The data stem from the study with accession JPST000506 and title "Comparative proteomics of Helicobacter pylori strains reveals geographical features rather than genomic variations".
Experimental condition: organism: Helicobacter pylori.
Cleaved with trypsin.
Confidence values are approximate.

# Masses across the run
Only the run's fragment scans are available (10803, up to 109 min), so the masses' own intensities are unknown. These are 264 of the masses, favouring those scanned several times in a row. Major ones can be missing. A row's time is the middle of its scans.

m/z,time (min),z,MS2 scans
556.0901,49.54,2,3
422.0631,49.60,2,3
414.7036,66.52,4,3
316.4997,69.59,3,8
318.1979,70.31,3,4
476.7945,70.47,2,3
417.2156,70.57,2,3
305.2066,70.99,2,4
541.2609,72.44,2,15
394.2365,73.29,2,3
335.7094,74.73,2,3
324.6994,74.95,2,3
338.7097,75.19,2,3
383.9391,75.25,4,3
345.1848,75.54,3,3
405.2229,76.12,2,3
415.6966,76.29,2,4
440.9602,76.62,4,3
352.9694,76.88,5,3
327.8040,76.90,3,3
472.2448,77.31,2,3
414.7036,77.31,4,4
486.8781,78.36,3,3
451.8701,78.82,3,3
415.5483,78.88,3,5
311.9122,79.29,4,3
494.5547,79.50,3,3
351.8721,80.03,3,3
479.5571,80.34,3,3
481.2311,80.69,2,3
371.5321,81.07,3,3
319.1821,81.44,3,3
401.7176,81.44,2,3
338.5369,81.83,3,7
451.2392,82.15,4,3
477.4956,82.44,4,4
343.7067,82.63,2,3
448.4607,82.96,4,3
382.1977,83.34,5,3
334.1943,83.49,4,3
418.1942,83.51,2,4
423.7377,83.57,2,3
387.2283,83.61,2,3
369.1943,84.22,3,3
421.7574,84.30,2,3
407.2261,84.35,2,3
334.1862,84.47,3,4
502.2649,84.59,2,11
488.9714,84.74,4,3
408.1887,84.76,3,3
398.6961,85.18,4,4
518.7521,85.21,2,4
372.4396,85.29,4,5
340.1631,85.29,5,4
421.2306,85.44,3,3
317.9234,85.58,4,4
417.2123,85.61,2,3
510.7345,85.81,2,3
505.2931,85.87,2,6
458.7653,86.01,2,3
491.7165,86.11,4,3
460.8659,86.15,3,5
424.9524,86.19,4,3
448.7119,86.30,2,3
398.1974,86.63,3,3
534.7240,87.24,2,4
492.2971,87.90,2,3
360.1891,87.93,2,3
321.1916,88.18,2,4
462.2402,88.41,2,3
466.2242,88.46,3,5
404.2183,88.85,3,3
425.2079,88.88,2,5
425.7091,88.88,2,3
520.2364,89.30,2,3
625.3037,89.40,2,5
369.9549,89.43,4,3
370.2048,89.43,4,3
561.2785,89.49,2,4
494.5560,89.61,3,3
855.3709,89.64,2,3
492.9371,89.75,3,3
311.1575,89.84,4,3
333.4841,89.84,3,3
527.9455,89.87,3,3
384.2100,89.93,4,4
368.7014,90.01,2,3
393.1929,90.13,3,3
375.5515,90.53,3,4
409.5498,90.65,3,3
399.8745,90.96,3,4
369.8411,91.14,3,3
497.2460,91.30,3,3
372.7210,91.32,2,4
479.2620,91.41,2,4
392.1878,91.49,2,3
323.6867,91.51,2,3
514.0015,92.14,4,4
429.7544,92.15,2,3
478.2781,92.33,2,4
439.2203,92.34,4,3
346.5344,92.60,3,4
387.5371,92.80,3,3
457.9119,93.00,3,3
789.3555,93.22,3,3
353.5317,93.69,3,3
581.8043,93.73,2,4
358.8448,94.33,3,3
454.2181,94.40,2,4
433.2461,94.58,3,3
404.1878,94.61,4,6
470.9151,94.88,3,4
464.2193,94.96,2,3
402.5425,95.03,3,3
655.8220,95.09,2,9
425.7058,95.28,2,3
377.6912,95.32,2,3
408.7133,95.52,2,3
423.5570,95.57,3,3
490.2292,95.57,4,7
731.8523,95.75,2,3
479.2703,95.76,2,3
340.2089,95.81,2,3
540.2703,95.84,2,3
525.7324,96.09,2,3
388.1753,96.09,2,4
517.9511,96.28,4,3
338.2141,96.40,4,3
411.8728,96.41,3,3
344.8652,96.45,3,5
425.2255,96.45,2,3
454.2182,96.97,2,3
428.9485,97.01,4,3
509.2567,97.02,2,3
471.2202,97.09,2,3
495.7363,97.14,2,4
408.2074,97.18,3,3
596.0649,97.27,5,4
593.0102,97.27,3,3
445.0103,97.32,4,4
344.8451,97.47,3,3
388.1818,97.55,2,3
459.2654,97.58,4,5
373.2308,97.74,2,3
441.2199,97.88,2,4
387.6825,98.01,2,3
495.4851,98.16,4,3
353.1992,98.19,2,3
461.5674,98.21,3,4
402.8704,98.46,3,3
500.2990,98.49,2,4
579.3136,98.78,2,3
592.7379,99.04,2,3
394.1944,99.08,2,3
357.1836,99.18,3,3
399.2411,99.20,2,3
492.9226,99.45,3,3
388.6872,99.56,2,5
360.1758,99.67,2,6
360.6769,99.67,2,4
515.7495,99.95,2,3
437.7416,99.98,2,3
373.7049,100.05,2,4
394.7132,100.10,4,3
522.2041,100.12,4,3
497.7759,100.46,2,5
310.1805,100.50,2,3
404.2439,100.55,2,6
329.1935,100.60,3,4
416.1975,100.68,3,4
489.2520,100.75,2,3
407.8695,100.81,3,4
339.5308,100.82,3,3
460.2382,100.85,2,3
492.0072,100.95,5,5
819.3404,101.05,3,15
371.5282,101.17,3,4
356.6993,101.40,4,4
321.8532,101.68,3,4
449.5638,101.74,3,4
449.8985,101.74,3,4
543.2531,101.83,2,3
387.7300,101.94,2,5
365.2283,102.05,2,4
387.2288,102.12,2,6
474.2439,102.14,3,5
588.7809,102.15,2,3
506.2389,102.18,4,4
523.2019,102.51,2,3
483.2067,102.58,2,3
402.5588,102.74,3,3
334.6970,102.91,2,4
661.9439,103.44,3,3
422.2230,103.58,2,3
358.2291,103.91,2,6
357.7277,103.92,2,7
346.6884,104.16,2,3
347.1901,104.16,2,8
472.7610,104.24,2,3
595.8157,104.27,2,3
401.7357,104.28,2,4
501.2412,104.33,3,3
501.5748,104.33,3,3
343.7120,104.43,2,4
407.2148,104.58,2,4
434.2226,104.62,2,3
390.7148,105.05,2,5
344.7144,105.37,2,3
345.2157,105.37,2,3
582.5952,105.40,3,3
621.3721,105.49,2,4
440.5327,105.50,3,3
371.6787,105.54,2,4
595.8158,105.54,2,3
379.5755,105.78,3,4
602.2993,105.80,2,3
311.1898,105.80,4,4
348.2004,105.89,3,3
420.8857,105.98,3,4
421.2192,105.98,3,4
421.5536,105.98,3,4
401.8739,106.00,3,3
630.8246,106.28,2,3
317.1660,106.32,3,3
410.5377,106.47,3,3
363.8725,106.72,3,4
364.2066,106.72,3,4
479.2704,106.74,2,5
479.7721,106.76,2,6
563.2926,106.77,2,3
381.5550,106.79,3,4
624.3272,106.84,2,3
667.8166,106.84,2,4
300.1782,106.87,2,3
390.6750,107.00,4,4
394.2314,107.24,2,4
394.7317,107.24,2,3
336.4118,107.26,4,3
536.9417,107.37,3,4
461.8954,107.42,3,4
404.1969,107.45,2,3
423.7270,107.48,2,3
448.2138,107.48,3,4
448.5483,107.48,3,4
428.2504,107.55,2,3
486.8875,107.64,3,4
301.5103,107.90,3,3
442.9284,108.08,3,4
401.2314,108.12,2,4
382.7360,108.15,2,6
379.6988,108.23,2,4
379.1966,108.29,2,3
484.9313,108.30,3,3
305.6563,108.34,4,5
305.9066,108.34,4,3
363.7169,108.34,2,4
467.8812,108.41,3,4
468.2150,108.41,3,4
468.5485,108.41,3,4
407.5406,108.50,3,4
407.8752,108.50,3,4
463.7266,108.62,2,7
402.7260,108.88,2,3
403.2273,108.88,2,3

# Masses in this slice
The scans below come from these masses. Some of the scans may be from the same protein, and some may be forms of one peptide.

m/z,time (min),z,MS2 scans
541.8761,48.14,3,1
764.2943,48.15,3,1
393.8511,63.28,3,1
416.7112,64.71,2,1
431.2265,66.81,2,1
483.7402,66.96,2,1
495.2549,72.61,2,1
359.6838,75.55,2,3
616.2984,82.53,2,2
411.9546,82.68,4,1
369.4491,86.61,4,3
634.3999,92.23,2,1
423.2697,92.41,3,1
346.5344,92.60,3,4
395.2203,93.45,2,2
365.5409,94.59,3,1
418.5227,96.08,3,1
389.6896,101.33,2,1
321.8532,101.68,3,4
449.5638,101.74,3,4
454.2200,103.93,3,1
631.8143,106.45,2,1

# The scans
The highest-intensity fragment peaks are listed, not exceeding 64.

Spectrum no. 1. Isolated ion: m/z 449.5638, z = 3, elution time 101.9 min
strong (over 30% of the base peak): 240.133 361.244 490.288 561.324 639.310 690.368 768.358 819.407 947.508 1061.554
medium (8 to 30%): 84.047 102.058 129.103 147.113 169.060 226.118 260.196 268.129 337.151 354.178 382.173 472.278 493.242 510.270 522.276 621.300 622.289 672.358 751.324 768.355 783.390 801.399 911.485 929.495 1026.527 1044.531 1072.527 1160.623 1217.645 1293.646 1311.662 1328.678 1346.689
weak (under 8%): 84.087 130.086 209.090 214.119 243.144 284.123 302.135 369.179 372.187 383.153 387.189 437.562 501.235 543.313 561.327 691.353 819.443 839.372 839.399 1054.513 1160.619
Ranking: {"EGVNKEEAETIK": "99%"}
From: Large ribosomal subunit protein bL12 (rplL, P55834)
Peaks accounted for:
561.32  y5
1061.55  y9
490.29  y4
947.51  y8
639.31  b6-H2O
690.37  y6
361.24  y3
819.41  y7
382.17  b4-H2O
1044.53  y9-NH3
268.13  b3-H2O
672.36  y6-H2O
1346.69  prec
929.50  y8-H2O
129.10  y1-H2O
801.40  y7-H2O
472.28  y4-H2O
354.18  internal NKE-H2O
1217.65  y11
510.27  b5-H2O
147.11  y1
260.20  y2
522.28  y9-H2O++
768.36  b7-H2O
169.06  b2-H2O
387.19  internal KEE
243.14  internal NK
214.12  internal VN
839.40  b8-H2O
372.19  internal NKE
1160.62  y10
284.12  internal AET-H2O
130.09  y1-NH3
369.18  internal KEE-H2O
302.14  internal AET
383.15  b4-NH3
543.31  y5-H2O

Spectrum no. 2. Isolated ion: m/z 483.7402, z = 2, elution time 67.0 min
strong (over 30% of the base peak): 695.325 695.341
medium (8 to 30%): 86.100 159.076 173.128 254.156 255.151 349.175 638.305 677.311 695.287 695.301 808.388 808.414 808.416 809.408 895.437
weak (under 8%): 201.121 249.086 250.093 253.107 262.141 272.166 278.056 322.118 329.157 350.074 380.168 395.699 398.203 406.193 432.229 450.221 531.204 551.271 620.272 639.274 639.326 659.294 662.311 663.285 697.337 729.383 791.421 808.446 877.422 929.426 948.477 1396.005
Ranking: {"ASIGSTTSDK": "99%"}
From: Flagellin A (flaA, P0A0S1)
Peaks accounted for:
695.33  y7
638.31  y6
895.44  y9
349.18  y3
677.31  y7-H2O
159.08  b2
254.16  b3-H2O
808.41  y8
551.27  y5
450.22  y4
262.14  y2
272.17  b3
395.70  y8-H2O++
398.20  b5-H2O
877.42  y9-H2O

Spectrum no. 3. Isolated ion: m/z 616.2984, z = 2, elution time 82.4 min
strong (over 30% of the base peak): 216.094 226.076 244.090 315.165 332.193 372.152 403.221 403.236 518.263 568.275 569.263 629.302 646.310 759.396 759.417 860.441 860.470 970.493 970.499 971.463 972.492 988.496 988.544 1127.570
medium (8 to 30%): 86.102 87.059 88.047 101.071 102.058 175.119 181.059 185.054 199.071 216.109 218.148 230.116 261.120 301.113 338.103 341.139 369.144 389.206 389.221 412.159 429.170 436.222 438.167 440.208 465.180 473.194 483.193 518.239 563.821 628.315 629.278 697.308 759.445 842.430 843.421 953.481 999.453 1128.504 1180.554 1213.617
Ranking: {"NEQTLQDANAK": "99%"}
From: C4-type zinc ribbon domain-containing protein (CV728_02485, A0A518YEG3)
Peaks accounted for:
860.44  y8
646.31  y6
988.50  y9
518.26  y5
759.40  y7
372.15  b3
244.09  b2
216.09  a2
332.19  y3
403.24  y4
971.46  y9-NH3
569.26  b5-NH3
970.49  y9-H2O
568.28  b5-H2O
315.17  y3-NH3
218.15  y2
101.07  Q immonium
843.42  y8-NH3
629.28  y6-NH3
697.31  b6-NH3
429.17  internal QDAN
473.19  b4
301.11  internal DAN
842.43  y8-H2O

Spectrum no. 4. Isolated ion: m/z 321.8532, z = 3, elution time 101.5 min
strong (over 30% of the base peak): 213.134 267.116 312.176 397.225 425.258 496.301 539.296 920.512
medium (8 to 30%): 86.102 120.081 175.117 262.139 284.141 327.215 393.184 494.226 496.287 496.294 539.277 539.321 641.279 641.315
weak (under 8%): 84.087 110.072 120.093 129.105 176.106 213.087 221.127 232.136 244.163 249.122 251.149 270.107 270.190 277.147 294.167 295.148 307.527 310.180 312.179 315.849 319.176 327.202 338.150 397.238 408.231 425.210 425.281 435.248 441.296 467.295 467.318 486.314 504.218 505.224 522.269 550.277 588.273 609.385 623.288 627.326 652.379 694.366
Ranking: {"RIGPDLHR": "98%"}
From: Cytochrome-c oxidase, cbb3-type subunit II (ccoO, A0A496JFL0)
Peaks accounted for:
539.30  b5
425.26  y3
213.13  y3++
327.22  b3
175.12  y1
262.14  y4-NH3++
295.15  y2-NH3
652.38  b6
522.27  b5-NH3
315.85  prec-H2O+++
312.18  y2
294.17  y2-H2O
319.18  y5++
270.11  internal GPD
270.19  b2
110.07  H immonium
408.23  y3-NH3
694.37  y6

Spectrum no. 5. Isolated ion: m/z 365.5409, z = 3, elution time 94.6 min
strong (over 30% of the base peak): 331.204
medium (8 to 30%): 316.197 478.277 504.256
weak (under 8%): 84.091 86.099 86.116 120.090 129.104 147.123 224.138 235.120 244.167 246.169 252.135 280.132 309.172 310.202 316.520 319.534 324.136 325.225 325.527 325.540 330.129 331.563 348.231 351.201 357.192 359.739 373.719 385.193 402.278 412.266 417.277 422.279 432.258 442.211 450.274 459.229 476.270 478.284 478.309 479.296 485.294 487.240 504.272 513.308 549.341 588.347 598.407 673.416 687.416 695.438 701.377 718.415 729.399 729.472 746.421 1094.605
Ranking: none found

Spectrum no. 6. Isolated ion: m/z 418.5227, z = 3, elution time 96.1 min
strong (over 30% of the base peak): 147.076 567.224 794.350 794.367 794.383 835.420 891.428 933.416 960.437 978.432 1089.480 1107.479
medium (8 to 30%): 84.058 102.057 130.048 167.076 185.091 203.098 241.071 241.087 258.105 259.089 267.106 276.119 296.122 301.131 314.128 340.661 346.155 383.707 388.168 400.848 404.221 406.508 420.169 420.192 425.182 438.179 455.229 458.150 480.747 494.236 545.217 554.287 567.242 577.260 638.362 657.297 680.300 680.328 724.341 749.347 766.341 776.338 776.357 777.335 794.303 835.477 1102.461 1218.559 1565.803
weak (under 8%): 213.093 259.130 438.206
Ranking: {"HYHELNPSEQ": "99%"}
From: 1-acyl-sn-glycerol-3-phosphate acyltransferase (B0X41_07475, A0AB36KBR4)
Peaks accounted for:
794.35  b6
960.44  b8-H2O
1089.48  b9-H2O
1107.48  b9
147.08  y1
978.43  b8
567.22  b4
891.43  b7
130.05  y1-NH3
258.11  y2-H2O
777.34  b6-NH3
680.33  b5
301.13  b2
276.12  y2
185.09  internal PS
259.09  y2-NH3
267.11  internal HE
494.24  internal HELN
776.34  b6-H2O
340.66  b5++

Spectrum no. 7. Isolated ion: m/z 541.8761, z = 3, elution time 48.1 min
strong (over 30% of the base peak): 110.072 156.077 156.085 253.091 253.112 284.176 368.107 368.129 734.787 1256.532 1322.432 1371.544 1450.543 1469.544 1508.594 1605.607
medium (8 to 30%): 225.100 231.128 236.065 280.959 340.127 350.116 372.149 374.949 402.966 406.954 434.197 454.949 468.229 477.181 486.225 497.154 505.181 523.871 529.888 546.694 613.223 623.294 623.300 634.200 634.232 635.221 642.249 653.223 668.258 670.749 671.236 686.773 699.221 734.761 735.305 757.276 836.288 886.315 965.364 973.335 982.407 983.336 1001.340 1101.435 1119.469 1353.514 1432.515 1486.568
Ranking: {"DHDHHDEDHSDKH": "99%"}
From: DUF1104 domain-containing protein (F7218_05370, A0A7K1P0Q4)
Peaks accounted for:
253.09  b2
156.08  y1
110.07  H immonium
284.18  y2
734.79  b12++
1450.54  b12-H2O
1371.54  y11
368.13  b3
1508.59  y12
1322.43  b11-H2O
1256.53  y10
1353.51  y11-H2O
1101.44  y9-H2O
642.25  b5
1001.34  b8
350.12  b3-H2O
486.23  y4
983.34  b8-H2O
225.10  a2
757.28  b6
886.32  b7
965.36  y8-NH3
982.41  y8
613.22  b10++
623.29  y5
340.13  a3
468.23  y4-H2O
505.18  b4
1119.47  y9

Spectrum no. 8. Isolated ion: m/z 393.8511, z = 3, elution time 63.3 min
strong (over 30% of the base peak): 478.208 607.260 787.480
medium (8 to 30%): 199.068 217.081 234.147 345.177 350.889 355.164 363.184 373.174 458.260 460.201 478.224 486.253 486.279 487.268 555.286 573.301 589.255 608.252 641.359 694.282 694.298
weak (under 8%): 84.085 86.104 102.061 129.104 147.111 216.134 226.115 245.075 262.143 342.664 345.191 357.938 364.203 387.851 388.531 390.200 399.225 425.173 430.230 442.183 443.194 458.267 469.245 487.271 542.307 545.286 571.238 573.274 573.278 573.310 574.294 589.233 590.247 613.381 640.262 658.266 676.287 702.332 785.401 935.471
Ranking: {"DKEISEDESK": "99%"}
From: Ribosome-recycling factor (frr, P56398)
Peaks accounted for:
607.26  y5
478.21  y4
486.25  b4
234.15  y2
373.17  b3
694.28  y6
345.18  a3
363.18  y3
460.20  y4-H2O
458.26  a4
555.29  b5-H2O
589.26  y5-H2O
199.07  internal SE-H2O
217.08  internal SE
355.16  b3-H2O
702.33  b6
676.29  y6-H2O
387.85  prec-H2O+++
216.13  a2
226.12  b2-H2O
573.28  b5
147.11  y1
545.29  a5
245.08  internal ED
342.66  b6-H2O++

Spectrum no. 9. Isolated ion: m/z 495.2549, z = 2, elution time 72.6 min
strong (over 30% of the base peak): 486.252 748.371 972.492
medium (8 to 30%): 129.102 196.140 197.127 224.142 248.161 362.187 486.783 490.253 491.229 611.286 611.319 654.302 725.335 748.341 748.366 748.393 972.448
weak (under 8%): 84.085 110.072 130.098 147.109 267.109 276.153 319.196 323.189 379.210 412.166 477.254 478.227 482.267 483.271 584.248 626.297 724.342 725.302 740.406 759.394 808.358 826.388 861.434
Ranking: {"QLHEYATK": "99%"}
From: DUF1104 domain-containing protein (F7218_05370, A0A7K1P0Q4)
Peaks accounted for:
486.25  prec-H2O++
491.23  b4-NH3
748.37  y6
725.34  b6-NH3
224.14  b2-H2O
362.19  b3-NH3
129.10  y1-H2O
248.16  y2
110.07  H immonium
379.21  b3
319.20  y3
482.27  y4
826.39  b7-NH3
724.34  b6-H2O
861.43  y7

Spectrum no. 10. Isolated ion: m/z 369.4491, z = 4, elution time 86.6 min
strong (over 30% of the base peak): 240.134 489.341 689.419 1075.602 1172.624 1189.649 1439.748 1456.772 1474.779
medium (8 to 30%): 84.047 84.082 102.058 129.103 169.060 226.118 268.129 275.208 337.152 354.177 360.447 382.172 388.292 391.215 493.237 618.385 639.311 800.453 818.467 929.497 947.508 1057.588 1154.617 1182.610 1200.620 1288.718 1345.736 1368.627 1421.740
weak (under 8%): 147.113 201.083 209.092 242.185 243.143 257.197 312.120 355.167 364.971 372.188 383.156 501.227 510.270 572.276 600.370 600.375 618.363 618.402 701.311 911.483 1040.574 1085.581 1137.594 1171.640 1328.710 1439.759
Against scan 1, the neutral mass is about 128.10 Da heavier. Recurring here: scan 1's y1. Shifted by that mass: scan 1's y2 to 388.29 (y3 here), y3 to 489.34 (y4 here), y4 to 618.39 (y5 here), y5 to 689.42 (y6 here), y6 to 818.47 (y7 here).
Ranking: {"EGVNKEEAETIKK": "99%"}
From: Large ribosomal subunit protein bL12 (rplL, P55834)
Peaks accounted for:
1189.65  y10
1075.60  y9
489.34  y4
689.42  y6
1474.78  prec
1172.62  y10-NH3
800.45  y7-H2O
129.10  y1-H2O
818.47  y7
268.13  b3-H2O
275.21  y2
929.50  y8-H2O
1288.72  y11
1057.59  y9-H2O
382.17  b4-H2O
639.31  b6-H2O
388.29  y3
618.39  y5
1345.74  y12
947.51  y8
169.06  b2-H2O
354.18  internal NKE-H2O
84.08  K-NH3 immonium
510.27  b5-H2O
600.37  y5-H2O
1328.71  y12-NH3
1171.64  y10-H2O
147.11  y1
372.19  internal NKE
383.16  b4-NH3
257.20  y2-H2O
242.19  internal IK

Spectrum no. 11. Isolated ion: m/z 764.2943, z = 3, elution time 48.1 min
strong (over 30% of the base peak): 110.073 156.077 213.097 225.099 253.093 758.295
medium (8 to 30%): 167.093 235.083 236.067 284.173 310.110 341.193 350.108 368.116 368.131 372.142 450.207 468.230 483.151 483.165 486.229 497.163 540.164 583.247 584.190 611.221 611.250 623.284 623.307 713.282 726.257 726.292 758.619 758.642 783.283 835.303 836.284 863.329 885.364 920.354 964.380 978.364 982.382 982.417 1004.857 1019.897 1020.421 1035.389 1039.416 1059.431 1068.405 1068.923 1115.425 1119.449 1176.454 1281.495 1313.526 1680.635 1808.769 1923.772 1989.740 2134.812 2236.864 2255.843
Ranking: {"DHDDKDHDHH[Carbamidomethyl]DEDHSDKH": "35%", "DHDDKDHDH[Carbamidomethyl]HDEDHSDKH": "15%", "DHDDKDH[Carbamidomethyl]DHHDEDHSDKH": "5%"}
The doubt is over which residue is modified.
From: DUF1104 domain-containing protein (F7218_05370, A0A7K1P0Q4), if the peptide is right
Peaks accounted for, taking the likeliest candidate:
253.09  b2
156.08  y1
110.07  H immonium
225.10  a2
758.30  prec-H2O+++
1068.41  b17++
1313.53  y10
978.36  b8
863.33  b7
368.12  b3
964.38  y8-H2O
726.26  b6
611.25  b5
758.62  prec-NH3+++
284.17  y2
623.28  y5
235.08  b2-H2O
497.16  internal DEDH
982.38  y8
350.11  b3-H2O
1923.77  y15
1176.45  y9
583.25  a5
1019.90  y16++
1808.77  y14
483.15  b4
486.23  y4
1115.43  b9
1680.64  y13

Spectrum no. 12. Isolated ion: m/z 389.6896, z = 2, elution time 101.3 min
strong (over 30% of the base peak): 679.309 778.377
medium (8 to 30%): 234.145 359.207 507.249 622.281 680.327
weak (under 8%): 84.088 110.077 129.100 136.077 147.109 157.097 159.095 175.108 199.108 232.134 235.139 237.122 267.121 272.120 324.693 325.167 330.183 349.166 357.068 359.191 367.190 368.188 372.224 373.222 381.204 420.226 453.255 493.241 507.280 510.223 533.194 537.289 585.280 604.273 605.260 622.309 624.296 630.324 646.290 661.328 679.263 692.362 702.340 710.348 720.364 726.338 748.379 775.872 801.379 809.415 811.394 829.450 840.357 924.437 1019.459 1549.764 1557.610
Ranking: {"VGDSWSK": "99%"}
From: Peptidoglycan deacetylase (pgdA, O25080)
Peaks accounted for:
679.31  y6
778.38  prec
622.28  y5
234.15  y2
507.25  y4
129.10  a2
157.10  b2
272.12  b3
605.26  y5-NH3
420.23  y3
604.27  y5-H2O

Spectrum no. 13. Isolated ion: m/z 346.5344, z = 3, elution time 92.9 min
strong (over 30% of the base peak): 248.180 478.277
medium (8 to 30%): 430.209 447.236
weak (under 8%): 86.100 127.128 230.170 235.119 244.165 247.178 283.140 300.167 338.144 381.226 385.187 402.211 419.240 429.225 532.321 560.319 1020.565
Ranking: {"KGNFIPHPK": "99%"}
From: Fumarate reductase flavoprotein subunit (frdA, O06913)
Peaks accounted for:
478.28  y4
447.24  b4
430.21  b4-NH3
244.17  y2
532.32  a5
560.32  b5
419.24  a4
300.17  b3
429.23  b4-H2O
283.14  b3-NH3
381.23  y3

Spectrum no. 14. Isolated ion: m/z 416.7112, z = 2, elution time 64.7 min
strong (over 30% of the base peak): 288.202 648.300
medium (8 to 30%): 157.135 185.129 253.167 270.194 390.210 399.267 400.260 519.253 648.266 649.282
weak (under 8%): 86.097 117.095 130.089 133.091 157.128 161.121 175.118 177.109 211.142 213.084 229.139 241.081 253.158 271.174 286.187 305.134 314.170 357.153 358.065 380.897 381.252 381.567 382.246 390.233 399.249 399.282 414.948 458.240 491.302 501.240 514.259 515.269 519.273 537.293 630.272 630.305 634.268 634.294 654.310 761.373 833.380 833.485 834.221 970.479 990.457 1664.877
Ranking: {"AIEEGSAR": "98%"}
From: Translation initiation factor IF-2 (infB, P55972)
Peaks accounted for:
648.30  y6
519.25  y5
390.21  y4
157.14  a2
185.13  b2
86.10  L/I immonium
175.12  y1
314.17  b3
501.24  y5-H2O
630.27  y6-H2O
761.37  y7

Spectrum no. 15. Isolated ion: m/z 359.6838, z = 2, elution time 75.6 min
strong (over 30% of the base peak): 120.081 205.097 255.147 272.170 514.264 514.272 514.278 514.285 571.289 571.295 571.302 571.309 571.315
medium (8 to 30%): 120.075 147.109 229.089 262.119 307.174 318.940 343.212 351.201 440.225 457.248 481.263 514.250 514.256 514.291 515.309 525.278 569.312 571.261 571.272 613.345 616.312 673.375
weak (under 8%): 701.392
Ranking: {"FGGNAPR": "99%"}
From: YbhB/YbcL family Raf kinase inhibitor-like protein (HGK51_01135, A0ABD7CAT9)
Peaks accounted for:
571.30  y6
120.08  F immonium
205.10  b2
514.27  y5
255.15  y2-NH3
272.17  y2
343.21  y3
457.25  y4
262.12  b3
440.23  y4-NH3

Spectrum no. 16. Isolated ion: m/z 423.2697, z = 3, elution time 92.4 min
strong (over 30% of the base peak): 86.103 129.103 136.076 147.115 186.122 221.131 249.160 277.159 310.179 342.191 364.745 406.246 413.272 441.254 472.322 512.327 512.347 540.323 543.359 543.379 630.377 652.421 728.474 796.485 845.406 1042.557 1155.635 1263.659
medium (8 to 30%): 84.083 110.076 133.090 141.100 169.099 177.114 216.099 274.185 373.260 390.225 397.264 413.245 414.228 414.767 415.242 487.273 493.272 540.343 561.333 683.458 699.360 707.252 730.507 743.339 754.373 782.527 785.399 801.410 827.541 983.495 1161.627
Ranking: {"RGQVVK[Carbamidomethyl]AVVVR": "90%"}
From: Large ribosomal subunit protein uL14 (rplN, P56039)
Peaks accounted for:
543.36  y5
472.32  y4
441.25  b4
728.47  y6
540.32  b5
512.33  a5
342.19  b3
796.49  b7
221.13  b4++
364.75  y6++
390.23  b7-NH3++
373.26  y3
274.19  y2
827.54  y7

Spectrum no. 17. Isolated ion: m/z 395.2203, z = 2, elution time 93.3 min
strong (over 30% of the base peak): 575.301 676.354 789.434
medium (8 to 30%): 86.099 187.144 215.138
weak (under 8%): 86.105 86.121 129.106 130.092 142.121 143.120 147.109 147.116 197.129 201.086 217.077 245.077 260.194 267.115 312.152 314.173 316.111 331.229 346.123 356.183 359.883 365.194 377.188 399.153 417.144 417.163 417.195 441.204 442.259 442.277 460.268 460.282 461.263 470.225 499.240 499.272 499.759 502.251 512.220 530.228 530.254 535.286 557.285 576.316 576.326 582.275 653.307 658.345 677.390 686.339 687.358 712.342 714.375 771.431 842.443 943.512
Ranking: {"ITDEAIK": "99%"}
From: Ribosome-recycling factor (frr, P56398)
Peaks accounted for:
676.35  y6
575.30  y5
789.43  prec
86.10  L/I immonium
187.14  a2
215.14  b2
417.16  internal TDEA
316.11  internal DEA
460.28  y4
331.23  y3
530.25  b5
260.19  y2
658.35  y6-H2O
245.08  internal DE
346.12  internal TDE
201.09  internal EA
442.26  y4-H2O
502.25  a5
314.17  internal EAI
557.29  y5-H2O
197.13  b2-H2O
312.15  b3-H2O
441.20  b4-H2O

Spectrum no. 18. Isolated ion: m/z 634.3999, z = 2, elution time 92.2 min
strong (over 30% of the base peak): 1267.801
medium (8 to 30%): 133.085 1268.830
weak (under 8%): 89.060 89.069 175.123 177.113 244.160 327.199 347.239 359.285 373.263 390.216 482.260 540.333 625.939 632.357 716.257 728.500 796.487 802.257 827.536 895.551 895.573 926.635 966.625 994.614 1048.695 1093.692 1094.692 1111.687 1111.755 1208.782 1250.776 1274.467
Ranking: {"RGQVVK[Carbamidomethyl]AVVVR": "40%"}
From: Large ribosomal subunit protein uL14 (rplN, P56039), if the peptide is right
Peaks accounted for:
1267.80  prec
175.12  y1
1111.69  y10
1094.69  y10-NH3
540.33  b5
895.55  b8
796.49  b7
926.64  y8
994.61  b9
373.26  y3
827.54  y7
966.63  a9
1093.69  b10

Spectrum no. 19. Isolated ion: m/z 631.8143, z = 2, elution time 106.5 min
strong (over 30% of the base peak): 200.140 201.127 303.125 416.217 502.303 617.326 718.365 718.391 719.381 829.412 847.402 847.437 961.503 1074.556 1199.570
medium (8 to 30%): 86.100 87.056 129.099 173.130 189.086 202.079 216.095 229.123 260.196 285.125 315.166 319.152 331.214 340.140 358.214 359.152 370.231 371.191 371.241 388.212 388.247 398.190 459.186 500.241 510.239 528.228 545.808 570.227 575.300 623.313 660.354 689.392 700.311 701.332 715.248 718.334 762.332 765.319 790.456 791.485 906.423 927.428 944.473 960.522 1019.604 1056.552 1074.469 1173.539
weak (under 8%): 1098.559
Ranking: {"TSNIETDNQIK": "99%"}
From: Protein of uncharacterized function (DUF874) (NCTC13338_00331, A0A377IQD7)
Peaks accounted for:
847.40  y7
617.33  y5
502.30  y4
829.41  y7-H2O
416.22  b4
1074.56  y9
718.37  y6
303.13  b3
87.06  N immonium
459.19  internal TDNQ
260.20  y2
623.31  prec-NH3++
189.09  b2
315.17  internal SNI
528.23  b5-NH3
1056.55  y9-H2O

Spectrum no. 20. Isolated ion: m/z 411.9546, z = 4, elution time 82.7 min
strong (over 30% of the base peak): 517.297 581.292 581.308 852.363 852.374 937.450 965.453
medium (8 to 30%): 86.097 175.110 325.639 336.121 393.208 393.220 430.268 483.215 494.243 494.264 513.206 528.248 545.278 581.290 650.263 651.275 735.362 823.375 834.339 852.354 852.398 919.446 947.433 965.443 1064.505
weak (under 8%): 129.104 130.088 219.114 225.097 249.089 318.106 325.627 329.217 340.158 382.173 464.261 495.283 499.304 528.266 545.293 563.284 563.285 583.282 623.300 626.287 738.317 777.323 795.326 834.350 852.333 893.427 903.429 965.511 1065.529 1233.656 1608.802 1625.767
Ranking: {"TTHSSHSGGLVSTM[Oxidation]VK": "99%"}
From: Neuraminyllactose-binding hemagglutinin (hpaA, Q48264)
Peaks accounted for:
581.29  y5
852.36  b9
937.45  a10
517.30  y5-CH4SO
494.26  y4
393.22  y3
651.28  b6
430.27  y4-CH4SO
1064.51  b11
965.44  b10
336.12  internal STM[Oxidation]
947.43  b10-H2O
175.11  a2
86.10  L/I immonium
329.22  y3-CH4SO
738.32  b7
340.16  b3
834.35  b9-H2O
130.09  y1-NH3
777.32  b8-H2O
795.33  b8
563.29  y5-H2O

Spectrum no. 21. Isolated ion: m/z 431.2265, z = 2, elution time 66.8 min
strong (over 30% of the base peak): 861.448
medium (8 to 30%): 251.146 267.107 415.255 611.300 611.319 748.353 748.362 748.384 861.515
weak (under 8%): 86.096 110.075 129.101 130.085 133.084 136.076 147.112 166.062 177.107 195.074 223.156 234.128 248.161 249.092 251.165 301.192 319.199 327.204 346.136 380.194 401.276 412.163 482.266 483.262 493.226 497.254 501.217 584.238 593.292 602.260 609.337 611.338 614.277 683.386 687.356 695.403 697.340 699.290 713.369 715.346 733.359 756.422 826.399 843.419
Relative to scan 9, the neutral mass is about 128.06 Da lighter. The peaks in common include scan 9's y2, y3, y4 and y6. Shifted by that mass: scan 9's b3 to 251.15 (b2 here).
Ranking: {"LHEYATK": "99%"}
From: DUF1104 domain-containing protein (F7218_05370, A0A7K1P0Q4)
Peaks accounted for:
861.45  prec
611.30  y5
251.15  b2
748.36  y6
248.16  y2
482.27  y4
129.10  y1-H2O
380.19  b3
223.16  a2
130.09  y1-NH3
593.29  y5-H2O
147.11  y1
319.20  y3
301.19  y3-H2O
715.35  b6
697.34  b6-H2O
86.10  L/I immonium
136.08  Y immonium

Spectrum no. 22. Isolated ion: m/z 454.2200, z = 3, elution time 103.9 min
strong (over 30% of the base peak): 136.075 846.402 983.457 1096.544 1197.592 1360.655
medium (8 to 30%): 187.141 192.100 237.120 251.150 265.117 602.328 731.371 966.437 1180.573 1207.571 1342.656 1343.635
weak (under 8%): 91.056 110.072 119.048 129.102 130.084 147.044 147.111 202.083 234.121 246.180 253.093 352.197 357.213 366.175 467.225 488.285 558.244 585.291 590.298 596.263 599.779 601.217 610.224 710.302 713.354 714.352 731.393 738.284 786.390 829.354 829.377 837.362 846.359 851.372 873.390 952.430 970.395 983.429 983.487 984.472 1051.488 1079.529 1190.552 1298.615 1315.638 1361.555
Ranking: {"YTIHDENNQVK": "99%"}
From: Small ribosomal subunit protein uS17 (rpsQ, P66449)
Peaks accounted for:
1360.66  prec
1197.59  y10
983.46  y8
136.08  Y immonium
1096.54  y9
846.40  y7
265.12  b2
602.33  y5
251.15  internal IH
1180.57  y10-NH3
731.37  y6
966.44  y8-NH3
488.29  y4
352.20  internal TIH
253.09  internal HD
246.18  y2
110.07  H immonium
147.11  y1
829.38  y7-NH3
357.21  y3-NH3
129.10  y1-H2O
467.23  internal TIHD
590.30  y10-H2O++
558.24  b9++
713.35  y6-H2O
970.40  b8-NH3

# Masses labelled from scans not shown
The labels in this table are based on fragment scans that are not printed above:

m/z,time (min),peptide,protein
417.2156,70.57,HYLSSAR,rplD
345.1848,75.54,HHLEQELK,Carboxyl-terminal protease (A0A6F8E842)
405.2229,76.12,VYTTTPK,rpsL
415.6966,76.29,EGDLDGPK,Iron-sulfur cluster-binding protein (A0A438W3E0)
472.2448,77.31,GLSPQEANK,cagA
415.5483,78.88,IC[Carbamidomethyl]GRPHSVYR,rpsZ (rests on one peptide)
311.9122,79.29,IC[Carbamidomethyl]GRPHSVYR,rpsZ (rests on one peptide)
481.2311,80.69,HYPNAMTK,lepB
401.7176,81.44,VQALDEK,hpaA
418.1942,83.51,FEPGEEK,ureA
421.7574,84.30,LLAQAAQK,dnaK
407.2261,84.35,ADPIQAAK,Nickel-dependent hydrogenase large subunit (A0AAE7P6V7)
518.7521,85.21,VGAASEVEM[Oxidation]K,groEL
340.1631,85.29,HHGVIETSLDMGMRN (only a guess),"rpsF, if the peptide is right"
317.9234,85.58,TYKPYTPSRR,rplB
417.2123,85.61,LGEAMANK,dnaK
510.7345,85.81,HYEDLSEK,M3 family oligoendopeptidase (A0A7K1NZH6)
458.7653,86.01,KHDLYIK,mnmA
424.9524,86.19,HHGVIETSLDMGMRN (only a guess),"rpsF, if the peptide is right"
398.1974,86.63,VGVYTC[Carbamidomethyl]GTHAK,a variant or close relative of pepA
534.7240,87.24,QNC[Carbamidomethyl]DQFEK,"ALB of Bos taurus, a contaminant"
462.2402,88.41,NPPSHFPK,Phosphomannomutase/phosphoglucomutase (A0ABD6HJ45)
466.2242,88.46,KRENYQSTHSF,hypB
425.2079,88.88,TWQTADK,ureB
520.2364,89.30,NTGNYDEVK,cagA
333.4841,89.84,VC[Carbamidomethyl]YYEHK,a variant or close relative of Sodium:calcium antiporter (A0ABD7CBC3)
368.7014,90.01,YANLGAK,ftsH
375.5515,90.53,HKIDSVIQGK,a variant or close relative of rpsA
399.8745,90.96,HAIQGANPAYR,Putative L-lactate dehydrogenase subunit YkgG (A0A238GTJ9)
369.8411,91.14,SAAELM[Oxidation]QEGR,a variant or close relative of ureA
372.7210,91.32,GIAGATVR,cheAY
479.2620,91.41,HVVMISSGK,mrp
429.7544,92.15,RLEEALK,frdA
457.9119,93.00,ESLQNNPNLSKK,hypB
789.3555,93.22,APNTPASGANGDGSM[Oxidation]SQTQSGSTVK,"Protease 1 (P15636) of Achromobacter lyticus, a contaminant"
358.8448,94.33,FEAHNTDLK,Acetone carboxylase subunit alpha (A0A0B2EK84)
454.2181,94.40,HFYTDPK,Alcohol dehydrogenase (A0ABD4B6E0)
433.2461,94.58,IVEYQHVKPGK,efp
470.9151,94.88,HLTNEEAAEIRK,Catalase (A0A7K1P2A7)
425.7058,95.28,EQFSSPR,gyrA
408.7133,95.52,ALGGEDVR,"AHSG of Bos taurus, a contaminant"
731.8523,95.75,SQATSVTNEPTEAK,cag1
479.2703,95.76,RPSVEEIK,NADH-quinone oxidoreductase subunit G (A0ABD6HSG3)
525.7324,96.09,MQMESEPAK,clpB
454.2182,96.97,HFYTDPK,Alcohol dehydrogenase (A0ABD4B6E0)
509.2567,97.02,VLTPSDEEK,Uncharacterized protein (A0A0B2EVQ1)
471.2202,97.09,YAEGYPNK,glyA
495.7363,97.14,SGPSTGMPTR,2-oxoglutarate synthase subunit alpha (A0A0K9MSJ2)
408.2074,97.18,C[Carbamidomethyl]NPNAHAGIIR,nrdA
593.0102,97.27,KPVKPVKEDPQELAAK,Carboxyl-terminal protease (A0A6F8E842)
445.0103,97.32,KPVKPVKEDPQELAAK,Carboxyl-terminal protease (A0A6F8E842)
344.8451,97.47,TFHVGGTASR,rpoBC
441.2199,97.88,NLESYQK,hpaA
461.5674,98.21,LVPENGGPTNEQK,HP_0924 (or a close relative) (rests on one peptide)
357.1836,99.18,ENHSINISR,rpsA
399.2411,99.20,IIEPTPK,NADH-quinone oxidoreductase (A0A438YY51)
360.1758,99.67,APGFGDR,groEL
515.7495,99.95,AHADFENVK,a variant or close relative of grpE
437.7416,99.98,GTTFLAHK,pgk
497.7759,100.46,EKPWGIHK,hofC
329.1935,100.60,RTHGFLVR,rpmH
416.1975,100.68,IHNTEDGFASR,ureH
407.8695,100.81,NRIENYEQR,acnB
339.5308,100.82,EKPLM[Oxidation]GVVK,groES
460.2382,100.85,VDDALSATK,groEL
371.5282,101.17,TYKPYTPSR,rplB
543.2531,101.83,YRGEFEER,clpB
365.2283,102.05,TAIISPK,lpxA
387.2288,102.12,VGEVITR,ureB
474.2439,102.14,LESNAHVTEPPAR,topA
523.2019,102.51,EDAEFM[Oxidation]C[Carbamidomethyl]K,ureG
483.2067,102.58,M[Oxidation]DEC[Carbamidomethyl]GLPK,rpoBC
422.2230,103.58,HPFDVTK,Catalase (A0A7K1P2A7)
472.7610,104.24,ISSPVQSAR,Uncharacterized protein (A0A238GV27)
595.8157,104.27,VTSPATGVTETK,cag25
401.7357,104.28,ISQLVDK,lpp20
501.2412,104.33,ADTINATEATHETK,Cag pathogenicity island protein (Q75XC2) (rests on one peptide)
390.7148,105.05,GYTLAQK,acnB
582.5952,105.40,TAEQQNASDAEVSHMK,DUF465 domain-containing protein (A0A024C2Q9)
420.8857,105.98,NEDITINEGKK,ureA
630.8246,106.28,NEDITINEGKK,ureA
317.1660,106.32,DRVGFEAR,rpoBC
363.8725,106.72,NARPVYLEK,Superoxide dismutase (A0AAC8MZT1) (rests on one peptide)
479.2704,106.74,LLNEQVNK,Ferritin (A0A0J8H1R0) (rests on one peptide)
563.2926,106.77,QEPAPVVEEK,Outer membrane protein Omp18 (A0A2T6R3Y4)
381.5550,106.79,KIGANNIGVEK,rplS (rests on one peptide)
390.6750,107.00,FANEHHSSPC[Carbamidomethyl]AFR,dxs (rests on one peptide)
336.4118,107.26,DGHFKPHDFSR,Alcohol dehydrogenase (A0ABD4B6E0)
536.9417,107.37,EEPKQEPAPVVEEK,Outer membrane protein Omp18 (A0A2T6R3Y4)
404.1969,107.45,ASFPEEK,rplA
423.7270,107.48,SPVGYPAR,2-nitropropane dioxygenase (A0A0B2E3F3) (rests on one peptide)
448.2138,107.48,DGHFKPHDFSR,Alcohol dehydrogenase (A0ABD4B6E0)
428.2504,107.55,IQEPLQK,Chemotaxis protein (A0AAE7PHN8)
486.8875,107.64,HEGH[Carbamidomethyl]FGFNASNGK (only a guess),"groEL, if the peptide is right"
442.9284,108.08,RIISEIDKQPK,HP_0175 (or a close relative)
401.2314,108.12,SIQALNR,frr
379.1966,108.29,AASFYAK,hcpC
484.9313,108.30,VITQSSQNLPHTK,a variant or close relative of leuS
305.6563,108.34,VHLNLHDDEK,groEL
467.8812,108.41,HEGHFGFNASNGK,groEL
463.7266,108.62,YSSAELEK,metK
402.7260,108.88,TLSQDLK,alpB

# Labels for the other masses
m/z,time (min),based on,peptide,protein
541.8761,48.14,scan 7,DHDHHDEDHSDKH,DUF1104 domain-containing protein (A0A7K1P0Q4)
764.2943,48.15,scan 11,DHDDKDHDHH[Carbamidomethyl]DEDHSDKH (only a guess),"DUF1104 domain-containing protein (A0A7K1P0Q4), if the peptide is right"
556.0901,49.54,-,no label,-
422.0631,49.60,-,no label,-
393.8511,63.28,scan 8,DKEISEDESK,frr
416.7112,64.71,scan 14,AIEEGSAR,infB
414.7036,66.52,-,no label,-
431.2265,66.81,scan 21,LHEYATK,DUF1104 domain-containing protein (A0A7K1P0Q4)
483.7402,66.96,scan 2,ASIGSTTSDK,flaA
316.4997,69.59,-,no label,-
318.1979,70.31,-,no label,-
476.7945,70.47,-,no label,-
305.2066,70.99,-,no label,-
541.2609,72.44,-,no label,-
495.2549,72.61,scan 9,QLHEYATK,DUF1104 domain-containing protein (A0A7K1P0Q4)
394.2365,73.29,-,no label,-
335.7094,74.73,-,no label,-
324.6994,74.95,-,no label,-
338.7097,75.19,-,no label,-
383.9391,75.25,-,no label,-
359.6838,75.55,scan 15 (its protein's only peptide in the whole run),FGGNAPR,YbhB/YbcL family Raf kinase inhibitor-like protein (A0ABD7CAT9) (rests on one peptide)
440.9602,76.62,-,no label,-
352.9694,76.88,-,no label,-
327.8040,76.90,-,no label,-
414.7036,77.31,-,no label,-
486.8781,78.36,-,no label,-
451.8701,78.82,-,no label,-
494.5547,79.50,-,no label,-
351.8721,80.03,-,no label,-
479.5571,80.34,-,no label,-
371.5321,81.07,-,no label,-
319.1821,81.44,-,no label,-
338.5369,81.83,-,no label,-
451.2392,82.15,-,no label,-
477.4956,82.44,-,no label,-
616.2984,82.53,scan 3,NEQTLQDANAK,C4-type zinc ribbon domain-containing protein (A0A518YEG3)
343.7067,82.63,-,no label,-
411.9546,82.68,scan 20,TTHSSHSGGLVSTM[Oxidation]VK,hpaA
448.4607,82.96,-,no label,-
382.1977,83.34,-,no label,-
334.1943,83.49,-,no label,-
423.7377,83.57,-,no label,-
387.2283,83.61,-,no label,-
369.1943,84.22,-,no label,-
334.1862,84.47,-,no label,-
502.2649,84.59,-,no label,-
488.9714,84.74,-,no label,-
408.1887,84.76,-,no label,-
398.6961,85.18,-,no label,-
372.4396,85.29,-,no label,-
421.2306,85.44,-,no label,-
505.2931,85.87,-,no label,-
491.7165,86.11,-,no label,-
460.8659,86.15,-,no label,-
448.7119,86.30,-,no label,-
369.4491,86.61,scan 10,EGVNKEEAETIKK,rplL
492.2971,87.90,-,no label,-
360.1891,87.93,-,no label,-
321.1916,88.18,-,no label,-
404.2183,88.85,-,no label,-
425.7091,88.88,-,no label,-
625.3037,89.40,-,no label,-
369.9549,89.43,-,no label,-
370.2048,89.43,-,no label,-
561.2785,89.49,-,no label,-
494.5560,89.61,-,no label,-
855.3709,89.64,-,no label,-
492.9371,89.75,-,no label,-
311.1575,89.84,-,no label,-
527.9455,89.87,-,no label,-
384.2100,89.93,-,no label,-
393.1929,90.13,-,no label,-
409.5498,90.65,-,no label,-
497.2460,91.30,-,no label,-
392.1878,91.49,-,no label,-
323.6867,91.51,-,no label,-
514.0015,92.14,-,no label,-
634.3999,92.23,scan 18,RGQVVK[Carbamidomethyl]AVVVR (only a guess),"rplN, if the peptide is right"
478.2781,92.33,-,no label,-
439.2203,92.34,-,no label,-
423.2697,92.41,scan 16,RGQVVK[Carbamidomethyl]AVVVR,rplN
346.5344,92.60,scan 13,KGNFIPHPK,frdA
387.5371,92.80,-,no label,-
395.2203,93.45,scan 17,ITDEAIK,frr
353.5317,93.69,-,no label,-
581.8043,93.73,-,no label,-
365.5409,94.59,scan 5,no label,-
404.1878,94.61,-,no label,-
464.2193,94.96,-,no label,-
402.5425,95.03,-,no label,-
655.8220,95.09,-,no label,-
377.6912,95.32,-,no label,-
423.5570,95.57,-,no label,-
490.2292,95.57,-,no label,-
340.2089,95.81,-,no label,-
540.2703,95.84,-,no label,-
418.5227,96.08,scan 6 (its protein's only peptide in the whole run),HYHELNPSEQ,1-acyl-sn-glycerol-3-phosphate acyltransferase (A0AB36KBR4) (rests on one peptide)
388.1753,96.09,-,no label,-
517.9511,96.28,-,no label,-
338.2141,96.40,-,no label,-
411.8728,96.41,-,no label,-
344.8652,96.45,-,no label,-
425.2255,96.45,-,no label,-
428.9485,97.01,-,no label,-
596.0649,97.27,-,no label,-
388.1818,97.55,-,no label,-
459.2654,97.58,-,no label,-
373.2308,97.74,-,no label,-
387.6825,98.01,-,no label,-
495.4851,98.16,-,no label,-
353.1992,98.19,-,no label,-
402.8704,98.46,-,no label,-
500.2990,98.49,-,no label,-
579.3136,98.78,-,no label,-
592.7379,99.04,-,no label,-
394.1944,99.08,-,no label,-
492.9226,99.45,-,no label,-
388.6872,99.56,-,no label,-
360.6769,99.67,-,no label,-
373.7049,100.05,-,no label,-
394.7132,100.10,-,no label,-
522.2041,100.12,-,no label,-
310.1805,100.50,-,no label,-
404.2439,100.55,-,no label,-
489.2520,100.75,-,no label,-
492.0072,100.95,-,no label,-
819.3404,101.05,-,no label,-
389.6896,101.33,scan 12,VGDSWSK,pgdA
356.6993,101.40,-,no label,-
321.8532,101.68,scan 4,RIGPDLHR,ccoO
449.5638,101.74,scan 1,EGVNKEEAETIK,rplL
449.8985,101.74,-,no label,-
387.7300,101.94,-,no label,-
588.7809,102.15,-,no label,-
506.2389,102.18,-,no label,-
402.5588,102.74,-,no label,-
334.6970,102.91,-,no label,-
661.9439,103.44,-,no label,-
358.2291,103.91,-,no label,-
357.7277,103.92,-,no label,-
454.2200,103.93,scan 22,YTIHDENNQVK,rpsQ
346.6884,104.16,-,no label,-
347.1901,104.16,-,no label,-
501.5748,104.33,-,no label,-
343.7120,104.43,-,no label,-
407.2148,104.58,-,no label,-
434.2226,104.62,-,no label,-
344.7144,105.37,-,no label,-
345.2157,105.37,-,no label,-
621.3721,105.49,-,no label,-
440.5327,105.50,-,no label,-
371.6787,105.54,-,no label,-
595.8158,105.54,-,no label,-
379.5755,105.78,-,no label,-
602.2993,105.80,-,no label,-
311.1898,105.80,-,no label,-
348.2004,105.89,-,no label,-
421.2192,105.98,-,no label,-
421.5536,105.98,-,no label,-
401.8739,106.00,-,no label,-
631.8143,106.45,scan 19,TSNIETDNQIK,Protein of uncharacterized function (DUF874) (A0A377IQD7)
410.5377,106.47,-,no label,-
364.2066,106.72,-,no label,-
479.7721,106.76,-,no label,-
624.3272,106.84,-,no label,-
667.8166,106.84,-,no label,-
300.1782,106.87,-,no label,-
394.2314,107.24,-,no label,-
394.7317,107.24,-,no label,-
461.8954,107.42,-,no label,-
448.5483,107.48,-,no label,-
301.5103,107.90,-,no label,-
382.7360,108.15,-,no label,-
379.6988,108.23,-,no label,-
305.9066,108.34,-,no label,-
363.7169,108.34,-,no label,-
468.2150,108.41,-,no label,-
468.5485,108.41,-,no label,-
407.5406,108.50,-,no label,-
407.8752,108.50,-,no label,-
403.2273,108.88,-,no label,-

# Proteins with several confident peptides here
- Scans 1 and 10: 2 peptides of Large ribosomal subunit protein bL12 (rplL, P55834). These scans cover residues 101-113 of its 125 residues.
- Scans 7, 9 and 21: 3 peptides of DUF1104 domain-containing protein (F7218_05370, A0A7K1P0Q4). These scans cover residues 68-75 and 144-156 of its 156 residues. Scan 11 may belong here too.
- Scans 8 and 17: 2 peptides of Ribosome-recycling factor (frr, P56398). These scans cover residues 145-154 and 163-169 of its 185 residues.